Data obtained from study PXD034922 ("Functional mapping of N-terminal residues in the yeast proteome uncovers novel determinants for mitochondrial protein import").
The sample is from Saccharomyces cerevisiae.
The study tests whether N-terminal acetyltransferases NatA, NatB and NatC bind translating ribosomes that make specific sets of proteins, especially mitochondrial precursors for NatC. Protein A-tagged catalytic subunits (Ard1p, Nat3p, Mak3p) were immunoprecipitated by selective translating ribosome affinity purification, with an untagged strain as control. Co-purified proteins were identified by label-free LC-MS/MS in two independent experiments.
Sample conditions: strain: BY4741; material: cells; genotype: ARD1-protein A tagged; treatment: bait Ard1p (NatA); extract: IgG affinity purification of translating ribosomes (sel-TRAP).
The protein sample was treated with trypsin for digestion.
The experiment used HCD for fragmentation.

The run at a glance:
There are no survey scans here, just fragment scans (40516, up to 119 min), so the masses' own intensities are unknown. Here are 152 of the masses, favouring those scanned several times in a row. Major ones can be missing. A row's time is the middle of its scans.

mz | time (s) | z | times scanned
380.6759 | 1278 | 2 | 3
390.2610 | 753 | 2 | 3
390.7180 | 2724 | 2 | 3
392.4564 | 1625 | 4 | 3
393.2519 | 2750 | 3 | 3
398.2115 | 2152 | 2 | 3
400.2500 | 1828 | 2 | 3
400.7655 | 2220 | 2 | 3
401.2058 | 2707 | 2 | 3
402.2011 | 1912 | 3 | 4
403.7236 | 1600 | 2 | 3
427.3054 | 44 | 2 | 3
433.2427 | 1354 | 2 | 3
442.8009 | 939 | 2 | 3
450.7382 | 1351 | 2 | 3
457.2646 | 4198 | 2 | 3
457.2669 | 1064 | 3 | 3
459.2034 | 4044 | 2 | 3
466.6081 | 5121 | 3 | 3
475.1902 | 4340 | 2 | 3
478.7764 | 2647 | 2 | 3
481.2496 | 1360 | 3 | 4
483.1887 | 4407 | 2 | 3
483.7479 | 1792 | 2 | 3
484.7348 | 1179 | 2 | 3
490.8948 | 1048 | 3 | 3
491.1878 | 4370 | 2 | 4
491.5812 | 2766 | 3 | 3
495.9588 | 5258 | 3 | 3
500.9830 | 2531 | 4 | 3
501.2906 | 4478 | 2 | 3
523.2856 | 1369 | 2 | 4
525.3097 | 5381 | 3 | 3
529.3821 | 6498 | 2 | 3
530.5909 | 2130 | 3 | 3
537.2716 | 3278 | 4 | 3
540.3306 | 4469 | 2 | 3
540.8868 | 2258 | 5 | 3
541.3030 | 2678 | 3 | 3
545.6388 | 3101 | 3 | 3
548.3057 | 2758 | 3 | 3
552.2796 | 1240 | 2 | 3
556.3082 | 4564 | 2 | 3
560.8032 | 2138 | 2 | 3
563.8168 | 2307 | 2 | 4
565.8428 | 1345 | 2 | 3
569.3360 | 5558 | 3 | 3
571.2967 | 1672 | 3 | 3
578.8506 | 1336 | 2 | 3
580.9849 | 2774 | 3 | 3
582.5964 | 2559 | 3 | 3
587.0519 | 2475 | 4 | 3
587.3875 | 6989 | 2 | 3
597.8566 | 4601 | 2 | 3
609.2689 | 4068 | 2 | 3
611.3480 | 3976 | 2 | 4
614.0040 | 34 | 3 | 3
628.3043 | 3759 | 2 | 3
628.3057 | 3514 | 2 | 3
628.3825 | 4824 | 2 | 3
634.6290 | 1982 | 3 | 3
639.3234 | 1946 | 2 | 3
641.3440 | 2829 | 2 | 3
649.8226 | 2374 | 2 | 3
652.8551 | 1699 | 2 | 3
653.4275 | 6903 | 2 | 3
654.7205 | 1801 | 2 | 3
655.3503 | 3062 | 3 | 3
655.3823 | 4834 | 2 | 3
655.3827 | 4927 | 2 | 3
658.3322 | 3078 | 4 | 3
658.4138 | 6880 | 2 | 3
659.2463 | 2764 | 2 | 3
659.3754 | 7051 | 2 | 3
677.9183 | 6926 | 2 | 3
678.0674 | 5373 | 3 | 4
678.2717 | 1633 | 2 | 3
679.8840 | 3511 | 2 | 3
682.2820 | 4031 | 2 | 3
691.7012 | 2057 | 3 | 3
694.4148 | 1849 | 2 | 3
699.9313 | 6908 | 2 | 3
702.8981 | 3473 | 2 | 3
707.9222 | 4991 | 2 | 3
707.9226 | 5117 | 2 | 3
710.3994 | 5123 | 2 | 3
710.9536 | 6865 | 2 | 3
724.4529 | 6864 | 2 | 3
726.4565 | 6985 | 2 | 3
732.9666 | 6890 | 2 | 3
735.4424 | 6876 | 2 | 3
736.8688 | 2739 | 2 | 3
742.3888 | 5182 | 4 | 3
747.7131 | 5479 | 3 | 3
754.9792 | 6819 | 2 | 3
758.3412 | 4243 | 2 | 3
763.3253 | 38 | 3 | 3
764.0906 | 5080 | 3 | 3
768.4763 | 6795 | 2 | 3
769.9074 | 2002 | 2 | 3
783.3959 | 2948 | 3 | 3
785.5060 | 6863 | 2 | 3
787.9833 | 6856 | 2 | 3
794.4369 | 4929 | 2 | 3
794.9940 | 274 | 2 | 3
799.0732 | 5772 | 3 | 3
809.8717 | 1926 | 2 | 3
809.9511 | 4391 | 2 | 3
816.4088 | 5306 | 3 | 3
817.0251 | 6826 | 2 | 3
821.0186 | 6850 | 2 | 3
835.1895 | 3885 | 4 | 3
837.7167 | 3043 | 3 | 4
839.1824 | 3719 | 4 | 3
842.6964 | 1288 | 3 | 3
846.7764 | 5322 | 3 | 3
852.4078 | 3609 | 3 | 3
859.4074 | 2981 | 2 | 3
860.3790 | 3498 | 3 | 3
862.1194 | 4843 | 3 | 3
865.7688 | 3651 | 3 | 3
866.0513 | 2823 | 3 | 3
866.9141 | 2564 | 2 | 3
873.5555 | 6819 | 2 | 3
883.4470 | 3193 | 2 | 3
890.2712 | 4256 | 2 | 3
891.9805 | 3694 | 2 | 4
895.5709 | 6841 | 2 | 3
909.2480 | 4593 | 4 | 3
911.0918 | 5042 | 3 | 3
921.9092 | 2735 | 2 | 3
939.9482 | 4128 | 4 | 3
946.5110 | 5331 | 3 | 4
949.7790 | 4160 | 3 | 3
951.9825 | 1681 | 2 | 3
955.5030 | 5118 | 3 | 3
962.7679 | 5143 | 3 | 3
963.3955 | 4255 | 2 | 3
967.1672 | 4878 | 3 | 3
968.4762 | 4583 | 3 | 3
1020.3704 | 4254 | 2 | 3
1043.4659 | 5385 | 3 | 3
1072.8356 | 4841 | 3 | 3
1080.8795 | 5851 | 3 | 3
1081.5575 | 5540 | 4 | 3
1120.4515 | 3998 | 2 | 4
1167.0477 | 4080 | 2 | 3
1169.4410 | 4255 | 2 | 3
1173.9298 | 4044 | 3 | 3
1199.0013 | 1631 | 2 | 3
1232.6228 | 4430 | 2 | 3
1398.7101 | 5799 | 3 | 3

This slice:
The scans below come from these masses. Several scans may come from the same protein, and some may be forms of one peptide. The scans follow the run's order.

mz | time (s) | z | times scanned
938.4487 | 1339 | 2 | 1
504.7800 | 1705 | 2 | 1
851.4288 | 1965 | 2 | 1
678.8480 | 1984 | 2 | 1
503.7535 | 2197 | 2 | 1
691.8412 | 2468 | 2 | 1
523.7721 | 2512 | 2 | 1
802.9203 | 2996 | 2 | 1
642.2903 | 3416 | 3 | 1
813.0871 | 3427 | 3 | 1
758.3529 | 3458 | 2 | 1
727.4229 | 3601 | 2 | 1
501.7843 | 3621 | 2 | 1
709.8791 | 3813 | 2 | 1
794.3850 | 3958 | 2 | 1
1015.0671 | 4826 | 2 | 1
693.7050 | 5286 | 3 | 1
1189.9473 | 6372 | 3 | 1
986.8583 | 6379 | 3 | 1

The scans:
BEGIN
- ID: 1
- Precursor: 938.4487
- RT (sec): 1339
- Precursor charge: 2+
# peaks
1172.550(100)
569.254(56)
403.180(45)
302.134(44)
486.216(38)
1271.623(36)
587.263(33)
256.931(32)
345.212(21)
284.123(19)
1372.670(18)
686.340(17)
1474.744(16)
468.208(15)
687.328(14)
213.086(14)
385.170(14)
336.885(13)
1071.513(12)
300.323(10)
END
Fragment ions:
345.212 → y3 +PTK
1071.513 → y10
1172.550 → y11 +T
1271.623 → y12 +V
1372.670 → y13 +T
302.134 → b3 +(ac)-STA
403.180 → b4 +T
213.086 → b2-H2O
284.123 → b3-H2O
385.170 → b4-H2O
486.216 → b5-H2O
587.263 → b6-H2O
686.340 → b7-H2O
Matches:
* (ac)-STATTTVTTSDQASHPTK	0.90
Protein: Methionine aminopeptidase 1 (MAP1, Q01662)

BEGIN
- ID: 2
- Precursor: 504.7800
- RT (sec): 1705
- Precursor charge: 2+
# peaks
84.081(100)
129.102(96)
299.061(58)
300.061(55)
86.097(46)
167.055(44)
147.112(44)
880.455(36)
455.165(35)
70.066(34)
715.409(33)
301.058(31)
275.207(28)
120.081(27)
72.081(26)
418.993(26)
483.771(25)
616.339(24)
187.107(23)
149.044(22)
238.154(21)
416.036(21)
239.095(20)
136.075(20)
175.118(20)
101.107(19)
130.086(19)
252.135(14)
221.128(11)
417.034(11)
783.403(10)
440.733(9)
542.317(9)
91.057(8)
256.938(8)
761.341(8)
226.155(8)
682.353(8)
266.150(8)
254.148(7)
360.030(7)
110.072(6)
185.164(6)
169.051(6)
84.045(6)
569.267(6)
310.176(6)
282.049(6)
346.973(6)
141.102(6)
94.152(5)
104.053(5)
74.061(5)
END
Fragment ions:
147.112 → y1 +K
569.267 → y5
682.353 → y6 +L
783.403 → y7 +T
880.455 → y8 +P
440.733 → y8(2+)
226.155 → b2 +KP
129.102 → y1-H2O
130.086 → y1-NH3
310.176 → b3-NH3
101.107 → a1
70.066 → imm. P
74.061 → imm. T
84.081 → imm. K-NH3
86.097 → imm. L/I
104.053 → imm. M
120.081 → imm. F
Matches:
* KPTLGSMFK	0.99
Protein: Myosin-2 (MYO2, P19524) (or a close relative)

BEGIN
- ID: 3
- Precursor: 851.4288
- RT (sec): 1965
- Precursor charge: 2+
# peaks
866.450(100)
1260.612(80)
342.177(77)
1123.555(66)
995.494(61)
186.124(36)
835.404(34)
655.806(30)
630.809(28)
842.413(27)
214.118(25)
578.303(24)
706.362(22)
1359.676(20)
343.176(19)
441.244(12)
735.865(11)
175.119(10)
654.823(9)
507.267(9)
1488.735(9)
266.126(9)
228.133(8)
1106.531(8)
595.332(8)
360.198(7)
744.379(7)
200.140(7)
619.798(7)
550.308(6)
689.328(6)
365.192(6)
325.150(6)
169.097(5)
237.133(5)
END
Fragment ions:
175.119 → y1 +R
995.494 → y7
1123.555 → y8 +Q
1260.612 → y9 +H
630.809 → y9(2+)
1359.676 → y10 +V
744.379 → y11(2+) +Q
1106.531 → y8-NH3
735.865 → y11-NH3(2+)
Matches:
* LTQVHQM(ox)YPLHYR	0.45
* LTQHVQM(ox)YPLHYR	0.30
* another sequence or form	0.25
Two adjacent residues could be the other way round.

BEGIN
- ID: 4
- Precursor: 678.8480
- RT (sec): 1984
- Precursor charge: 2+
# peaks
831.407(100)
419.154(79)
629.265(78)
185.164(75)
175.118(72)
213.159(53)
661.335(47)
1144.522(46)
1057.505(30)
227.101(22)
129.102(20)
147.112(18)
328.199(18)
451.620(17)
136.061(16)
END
Fragment ions:
147.112 → y1 +K
831.407 → y7
1057.505 → y9 +PE
213.159 → b2 +IV
129.102 → y1-H2O
185.164 → a2
227.101 → int. PE
Matches:
* IVSPEPSEEELK	0.90
Protein: Activator of SKN7 protein 10 (ASK10, P48361)

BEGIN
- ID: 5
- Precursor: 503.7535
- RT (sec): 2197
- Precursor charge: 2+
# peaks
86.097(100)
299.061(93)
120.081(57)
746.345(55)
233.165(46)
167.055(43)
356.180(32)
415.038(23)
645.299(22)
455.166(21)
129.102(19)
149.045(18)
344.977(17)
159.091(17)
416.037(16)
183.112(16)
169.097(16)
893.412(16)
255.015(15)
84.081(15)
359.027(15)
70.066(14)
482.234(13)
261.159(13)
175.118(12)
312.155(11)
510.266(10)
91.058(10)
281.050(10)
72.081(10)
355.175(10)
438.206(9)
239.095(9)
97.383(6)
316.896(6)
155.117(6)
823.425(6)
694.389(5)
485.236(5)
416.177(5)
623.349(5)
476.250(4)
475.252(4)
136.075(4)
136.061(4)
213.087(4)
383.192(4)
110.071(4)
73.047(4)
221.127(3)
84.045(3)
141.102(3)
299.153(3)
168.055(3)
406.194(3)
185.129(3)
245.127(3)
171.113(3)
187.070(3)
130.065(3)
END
Fragment ions:
175.118 → y1 +R
482.234 → y4 +GSY
645.299 → y5 +Y
746.345 → y6 +T
893.412 → y7 +F
261.159 → b2 +IF
438.206 → y7-H2O(2+)
233.165 → a2
86.097 → imm. L/I
120.081 → imm. F
136.075 → imm. Y
Matches:
* IFTYGSYR	0.99
Protein: Poly(A) polymerase (PAP1, P29468)

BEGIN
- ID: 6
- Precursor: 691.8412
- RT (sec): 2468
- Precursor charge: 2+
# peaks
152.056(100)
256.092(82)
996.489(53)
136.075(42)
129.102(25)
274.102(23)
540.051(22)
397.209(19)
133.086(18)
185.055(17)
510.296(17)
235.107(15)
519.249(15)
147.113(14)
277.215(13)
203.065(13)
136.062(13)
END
Fragment ions:
147.113 → y1 +K
397.209 → y3 +YS
510.296 → y4 +I
996.489 → y9
203.065 → b2 +DS
274.102 → b3 +A
129.102 → y1-H2O
185.055 → b2-H2O
256.092 → b3-H2O
136.075 → imm. Y
Matches:
* DSALGDQSVIYSK	0.99
Protein: ATF/CREB activator 2 (CST6, P40535)

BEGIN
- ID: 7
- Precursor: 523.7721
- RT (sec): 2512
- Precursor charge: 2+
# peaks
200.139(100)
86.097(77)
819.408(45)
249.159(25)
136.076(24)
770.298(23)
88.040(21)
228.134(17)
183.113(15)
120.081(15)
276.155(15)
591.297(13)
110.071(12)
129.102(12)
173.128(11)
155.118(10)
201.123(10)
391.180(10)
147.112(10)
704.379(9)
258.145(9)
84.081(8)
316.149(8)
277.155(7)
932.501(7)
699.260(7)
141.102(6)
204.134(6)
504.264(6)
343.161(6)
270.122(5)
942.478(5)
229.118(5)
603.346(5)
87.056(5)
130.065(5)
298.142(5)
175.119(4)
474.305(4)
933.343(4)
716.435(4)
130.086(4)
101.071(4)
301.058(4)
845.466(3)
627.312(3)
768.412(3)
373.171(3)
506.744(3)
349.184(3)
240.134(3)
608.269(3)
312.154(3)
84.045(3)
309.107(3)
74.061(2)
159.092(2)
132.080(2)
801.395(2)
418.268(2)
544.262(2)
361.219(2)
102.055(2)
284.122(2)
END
Fragment ions:
147.112 → y1 +K
276.155 → y2 +E
391.180 → y3 +D
504.264 → y4 +L
591.297 → y5 +S
704.379 → y6 +L
819.408 → y7 +D
228.134 → b2 +NI
343.161 → b3 +D
129.102 → y1-H2O
130.086 → y1-NH3
258.145 → y2-H2O
373.171 → y3-H2O
801.395 → y7-H2O
87.056 → a1
200.139 → a2
173.128 → int. LS-CO
183.113 → int. LS-H2O
201.123 → int. LS
229.118 → int. ID
298.142 → int. DLS-H2O
316.149 → int. DLS
84.045 → imm. E-H2O
84.081 → imm. K-NH3
86.097 → imm. L/I
88.040 → imm. D
102.055 → imm. E
Matches:
* NIDLSLDEK	0.99
Protein: PAB1-binding protein 1 (PBP1, P53297)

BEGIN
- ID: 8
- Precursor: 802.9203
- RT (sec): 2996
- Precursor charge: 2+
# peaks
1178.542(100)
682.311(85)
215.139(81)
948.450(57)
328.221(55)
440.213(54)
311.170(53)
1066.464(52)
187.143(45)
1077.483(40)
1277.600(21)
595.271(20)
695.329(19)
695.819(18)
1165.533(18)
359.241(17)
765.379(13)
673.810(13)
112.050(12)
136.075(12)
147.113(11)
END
Fragment ions:
359.241 → y3 +IAR
948.450 → y9
1077.483 → y10 +E
1178.542 → y11 +T
1277.600 → y12 +V
215.139 → b2 +TI
328.221 → b3 +L
187.143 → a2
Matches:
* TILVTEGANTMDIAR	0.90
Protein: 2-hydroxyacyl-CoA lyase (PXP1, P39994)

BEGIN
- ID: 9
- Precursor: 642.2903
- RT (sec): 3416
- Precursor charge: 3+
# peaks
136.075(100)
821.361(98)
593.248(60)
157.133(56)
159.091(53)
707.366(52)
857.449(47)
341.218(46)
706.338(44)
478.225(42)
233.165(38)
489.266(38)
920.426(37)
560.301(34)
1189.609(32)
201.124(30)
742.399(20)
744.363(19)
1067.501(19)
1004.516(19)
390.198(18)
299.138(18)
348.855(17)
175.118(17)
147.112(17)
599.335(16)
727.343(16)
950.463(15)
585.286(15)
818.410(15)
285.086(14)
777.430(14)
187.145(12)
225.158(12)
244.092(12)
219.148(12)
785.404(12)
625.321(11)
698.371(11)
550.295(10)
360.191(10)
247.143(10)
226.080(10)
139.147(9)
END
Fragment ions:
147.112 → y1 +K
390.198 → y3 +NE
489.266 → y4 +V
560.301 → y5 +A
707.366 → y6 +F
950.463 → y8 +DQ
818.410 → y7-NH3
157.133 → a2
159.091 → imm. W
Matches:
* ALEDDSASWDQFAVNEK	0.90
Protein: PAB1-binding protein 1 (PBP1, P53297)
Another precursor seems to contribute: KVWENSIFVDLDESSR, 3+, precursor 641.99. Ions: y1 175.118, y4 478.225, y5 593.248, y6 706.338, b6 744.363, y7 821.361, b7 857.449, y8 920.426, b8 1004.516, y9 1067.501

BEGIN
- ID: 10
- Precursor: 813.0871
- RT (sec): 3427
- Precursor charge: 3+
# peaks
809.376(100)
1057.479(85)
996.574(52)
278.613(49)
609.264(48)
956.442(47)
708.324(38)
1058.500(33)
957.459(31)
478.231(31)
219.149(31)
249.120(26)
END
Fragment ions:
478.231 → y4
609.264 → y5 +M
708.324 → y6 +V
809.376 → y7 +T
956.442 → y8 +F
1057.479 → y9 +T
996.574 → b10
249.120 → int. TF
Matches:
* ASKPITGIIDPTGQTFTVMTSDR as its M+1 isotope	0.90
Protein: Protein HIR2 (HIR2, P32480)

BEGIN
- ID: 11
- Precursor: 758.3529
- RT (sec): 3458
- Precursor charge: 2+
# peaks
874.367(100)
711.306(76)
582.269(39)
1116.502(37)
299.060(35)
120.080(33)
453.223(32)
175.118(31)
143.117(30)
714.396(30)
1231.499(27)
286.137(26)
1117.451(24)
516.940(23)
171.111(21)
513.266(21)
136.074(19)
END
Fragment ions:
175.118 → y1 +R
453.223 → y3 +FM
582.269 → y4 +E
711.306 → y5 +E
874.367 → y6 +Y
1231.499 → y9 +DNQ
171.111 → b2 +LG
513.266 → b5 +LDN
143.117 → a2
286.137 → int. GLD
120.080 → imm. F
136.074 → imm. Y
Matches:
* LGLDNQYEEFMR as its M+1 isotope	0.98
Protein: Pre-mRNA-splicing factor SYF1 (SYF1, Q04048)

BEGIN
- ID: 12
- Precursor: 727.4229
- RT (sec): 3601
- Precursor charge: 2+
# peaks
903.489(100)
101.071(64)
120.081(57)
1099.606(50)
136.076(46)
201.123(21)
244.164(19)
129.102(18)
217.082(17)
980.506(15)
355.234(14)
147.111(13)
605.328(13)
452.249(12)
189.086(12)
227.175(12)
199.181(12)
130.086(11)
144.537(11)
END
Fragment ions:
147.111 → y1 +K
903.489 → y9
452.249 → y9(2+)
1099.606 → y11 +PV
227.175 → b2 +LL
355.234 → b3 +Q
129.102 → y1-H2O
130.086 → y1-NH3
605.328 → y12-H2O(2+)
199.181 → a2
201.123 → int. SL
101.071 → imm. Q
120.081 → imm. F
Matches:
* LLQPVPPFSLAGSK	0.90
Protein: Vacuolar protein sorting-associated protein 53 (VPS53, P47061)

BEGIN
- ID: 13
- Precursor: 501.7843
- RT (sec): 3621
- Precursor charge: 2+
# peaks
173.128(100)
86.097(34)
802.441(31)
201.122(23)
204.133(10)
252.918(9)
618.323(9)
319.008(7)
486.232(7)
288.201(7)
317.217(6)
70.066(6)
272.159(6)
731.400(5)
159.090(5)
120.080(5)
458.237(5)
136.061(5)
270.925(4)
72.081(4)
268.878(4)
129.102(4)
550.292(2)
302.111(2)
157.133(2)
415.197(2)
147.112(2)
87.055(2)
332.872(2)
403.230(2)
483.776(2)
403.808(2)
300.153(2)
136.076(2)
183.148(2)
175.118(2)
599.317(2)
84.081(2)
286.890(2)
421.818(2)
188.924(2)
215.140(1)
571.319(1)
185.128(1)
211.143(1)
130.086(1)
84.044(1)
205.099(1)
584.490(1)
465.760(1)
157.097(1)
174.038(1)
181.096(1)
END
Fragment ions:
147.112 → y1 +K
204.133 → y2 +G
317.217 → y3 +L
618.323 → y5 +DW
731.400 → y6 +L
802.441 → y7 +A
201.122 → b2 +SI
272.159 → b3 +A
129.102 → y1-H2O
130.086 → y1-NH3
173.128 → a2
157.133 → int. IA-CO
185.128 → int. IA
300.153 → int. ALD
302.111 → int. DW
415.197 → int. LDW
486.232 → int. ALDW
84.081 → imm. K-NH3
86.097 → imm. L/I
159.090 → imm. W
Matches:
* SIALDWLGK	0.99
Protein: Protein disulfide-isomerase MPD1 (MPD1, Q12404)

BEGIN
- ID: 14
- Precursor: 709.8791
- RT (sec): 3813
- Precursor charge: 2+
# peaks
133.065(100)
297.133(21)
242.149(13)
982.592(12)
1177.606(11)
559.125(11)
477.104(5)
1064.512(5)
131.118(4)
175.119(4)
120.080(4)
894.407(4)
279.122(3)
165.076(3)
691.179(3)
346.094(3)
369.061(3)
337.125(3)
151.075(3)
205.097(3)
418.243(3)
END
Fragment ions:
175.119 → y1 +R
894.407 → y7
1064.512 → y9 +GL
1177.606 → y10 +L
242.149 → b2 +LQ
Matches:
* LQLGLSMMELQR	0.90
Protein: Uncharacterized oxidoreductase YNL181W (PBR1, P53878)

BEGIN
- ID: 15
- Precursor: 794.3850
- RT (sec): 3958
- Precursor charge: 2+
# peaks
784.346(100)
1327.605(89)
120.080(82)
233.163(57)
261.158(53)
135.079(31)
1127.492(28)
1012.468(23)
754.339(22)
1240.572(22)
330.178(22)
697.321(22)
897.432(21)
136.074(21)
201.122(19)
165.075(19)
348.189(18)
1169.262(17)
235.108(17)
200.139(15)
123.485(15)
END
Fragment ions:
697.321 → y6
784.346 → y7 +S
897.432 → y8 +I
1012.468 → y9 +D
1127.492 → y10 +D
1240.572 → y11 +L
1327.605 → y12 +S
261.158 → b2 +IF
348.189 → b3 +S
330.178 → b3-H2O
233.163 → a2
201.122 → int. SL
235.108 → int. FS
120.080 → imm. F
Matches:
* IFSLDDISSFNSSR	0.99
Protein: Inhibitory regulator protein IRA1 (IRA1, P18963)

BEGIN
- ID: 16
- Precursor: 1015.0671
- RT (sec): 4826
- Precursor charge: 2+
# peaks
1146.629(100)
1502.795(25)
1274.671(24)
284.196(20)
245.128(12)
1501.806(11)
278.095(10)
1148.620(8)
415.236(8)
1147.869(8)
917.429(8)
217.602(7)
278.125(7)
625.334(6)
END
Fragment ions:
1146.629 → y10
1274.671 → y11 +Q
1501.806 → y13 +NL
284.196 → b3 +GLI
415.236 → b4 +M
625.334 → b6-NH3
Matches:
* GLIMLNLQPASVINNYLR	0.90
Protein: Mediator of RNA polymerase II transcription subunit 5 (NUT1, P53114)

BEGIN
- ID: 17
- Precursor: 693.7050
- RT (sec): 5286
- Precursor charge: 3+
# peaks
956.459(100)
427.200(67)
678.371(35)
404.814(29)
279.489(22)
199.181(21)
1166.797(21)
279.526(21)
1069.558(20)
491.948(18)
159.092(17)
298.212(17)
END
Fragment ions:
678.371 → y5
956.459 → y7 +YD
1069.558 → y8 +I
298.212 → b3 +ILA
199.181 → a2
159.092 → imm. W
Matches:
* ILALGGNSGNIIYDWFIGR	0.60
* another sequence or form	0.40
Protein: Delta(14)-sterol reductase ERG24 (ERG24, P32462), if the peptide is right

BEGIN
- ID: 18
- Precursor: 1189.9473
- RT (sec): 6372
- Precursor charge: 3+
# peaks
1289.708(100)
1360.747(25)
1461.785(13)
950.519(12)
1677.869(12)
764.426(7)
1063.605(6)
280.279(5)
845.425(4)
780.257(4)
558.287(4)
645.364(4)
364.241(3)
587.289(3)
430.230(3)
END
Fragment ions:
764.426 → y6
950.519 → y8 +SV
1063.605 → y9 +L
1289.708 → y11 +PE
645.364 → y11(2+)
1360.747 → y12 +A
1461.785 → y13 +T
1677.869 → y15 +DT
430.230 → b5
558.287 → b7 +GA
845.425 → b10 +GMV
Matches:
* GSSVVGAGMVVNDYLAVTGLDTTAPELSVIESIFR	0.90
Protein: Eukaryotic translation initiation factor 6 (TIF6, Q12522)

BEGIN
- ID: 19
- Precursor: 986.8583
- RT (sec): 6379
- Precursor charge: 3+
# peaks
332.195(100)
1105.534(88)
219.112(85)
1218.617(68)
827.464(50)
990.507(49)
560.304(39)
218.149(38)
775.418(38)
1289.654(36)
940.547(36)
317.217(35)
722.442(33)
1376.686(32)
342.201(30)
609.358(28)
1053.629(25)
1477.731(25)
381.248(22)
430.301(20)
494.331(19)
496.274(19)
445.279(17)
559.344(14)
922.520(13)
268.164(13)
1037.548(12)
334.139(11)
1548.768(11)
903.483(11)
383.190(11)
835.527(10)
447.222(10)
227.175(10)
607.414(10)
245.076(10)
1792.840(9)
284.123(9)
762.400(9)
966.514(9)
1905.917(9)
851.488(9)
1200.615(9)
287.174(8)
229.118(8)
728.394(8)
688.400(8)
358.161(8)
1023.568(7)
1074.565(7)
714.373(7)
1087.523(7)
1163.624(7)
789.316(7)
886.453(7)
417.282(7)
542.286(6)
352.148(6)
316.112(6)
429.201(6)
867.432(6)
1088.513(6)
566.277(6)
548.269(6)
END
Fragment ions:
218.149 → y2 +AK
317.217 → y3 +V
430.301 → y4 +I
559.344 → y5 +E
775.418 → y7 +SE
903.483 → y8 +Q
990.507 → y9 +S
1105.534 → y10 +D
1218.617 → y11 +L
1289.654 → y12 +A
1376.686 → y13 +S
1477.731 → y14 +T
1548.768 → y15 +A
1792.840 → y17 +DE
1905.917 → y18 +L
219.112 → b2 +AF
332.195 → b3 +L
445.279 → b4 +L
560.304 → b5 +D
728.394 → b7 +PA
827.464 → b8 +V
940.547 → b9 +L
1053.629 → b10 +I
886.453 → y8-NH3
1087.523 → y10-H2O
1088.513 → y10-NH3
1200.615 → y11-H2O
417.282 → a4
227.175 → int. LL
229.118 → int. LD
245.076 → int. DE
268.164 → int. PAV
284.123 → int. DPA
316.112 → int. DEA
342.201 → int. LLD
358.161 → int. LDE
381.248 → int. PAVL
383.190 → int. DPAV
494.331 → int. PAVLI
607.414 → int. PAVLIL
Matches:
* AFLLDPAVLILDEATSALDSQSEEIVAK	0.99
Protein: ATP-dependent permease MDL1, mitochondrial (MDL1, P33310)

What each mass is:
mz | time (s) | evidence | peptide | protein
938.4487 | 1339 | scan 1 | (ac)-STATTTVTTSDQASHPTK | MAP1
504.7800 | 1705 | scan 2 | KPTLGSMFK | MYO2 (or a close relative)
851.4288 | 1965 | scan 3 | LTQVHQM(ox)YPLHYR (only a guess) | -
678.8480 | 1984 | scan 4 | IVSPEPSEEELK | ASK10
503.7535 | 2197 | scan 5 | IFTYGSYR | PAP1
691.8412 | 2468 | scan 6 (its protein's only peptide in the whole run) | DSALGDQSVIYSK | CST6 (rests on one peptide)
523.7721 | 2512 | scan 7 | NIDLSLDEK | PBP1
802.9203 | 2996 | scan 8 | TILVTEGANTMDIAR | PXP1
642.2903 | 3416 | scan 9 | ALEDDSASWDQFAVNEK | PBP1
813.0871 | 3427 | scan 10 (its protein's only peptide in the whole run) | ASKPITGIIDPTGQTFTVMTSDR as its M+1 isotope | HIR2 (rests on one peptide)
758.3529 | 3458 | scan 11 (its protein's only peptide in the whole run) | LGLDNQYEEFMR as its M+1 isotope | SYF1 (rests on one peptide)
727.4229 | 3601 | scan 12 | LLQPVPPFSLAGSK | VPS53
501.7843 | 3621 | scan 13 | SIALDWLGK | MPD1
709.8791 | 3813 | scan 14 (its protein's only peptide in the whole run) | LQLGLSMMELQR | PBR1 (rests on one peptide)
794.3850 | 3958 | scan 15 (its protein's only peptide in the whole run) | IFSLDDISSFNSSR | IRA1 (rests on one peptide)
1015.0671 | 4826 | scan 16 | GLIMLNLQPASVINNYLR | NUT1
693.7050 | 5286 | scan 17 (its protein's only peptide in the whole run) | ILALGGNSGNIIYDWFIGR (uncertain) | ERG24, if the peptide is right (rests on one peptide)
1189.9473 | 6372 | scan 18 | GSSVVGAGMVVNDYLAVTGLDTTAPELSVIESIFR | TIF6
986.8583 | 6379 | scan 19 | AFLLDPAVLILDEATSALDSQSEEIVAK | MDL1

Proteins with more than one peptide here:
- Scans 7 and 9: 2 peptides of PAB1-binding protein 1 (PBP1, P53297). These scans cover residues 132-140 and 208-224 of its 722 residues.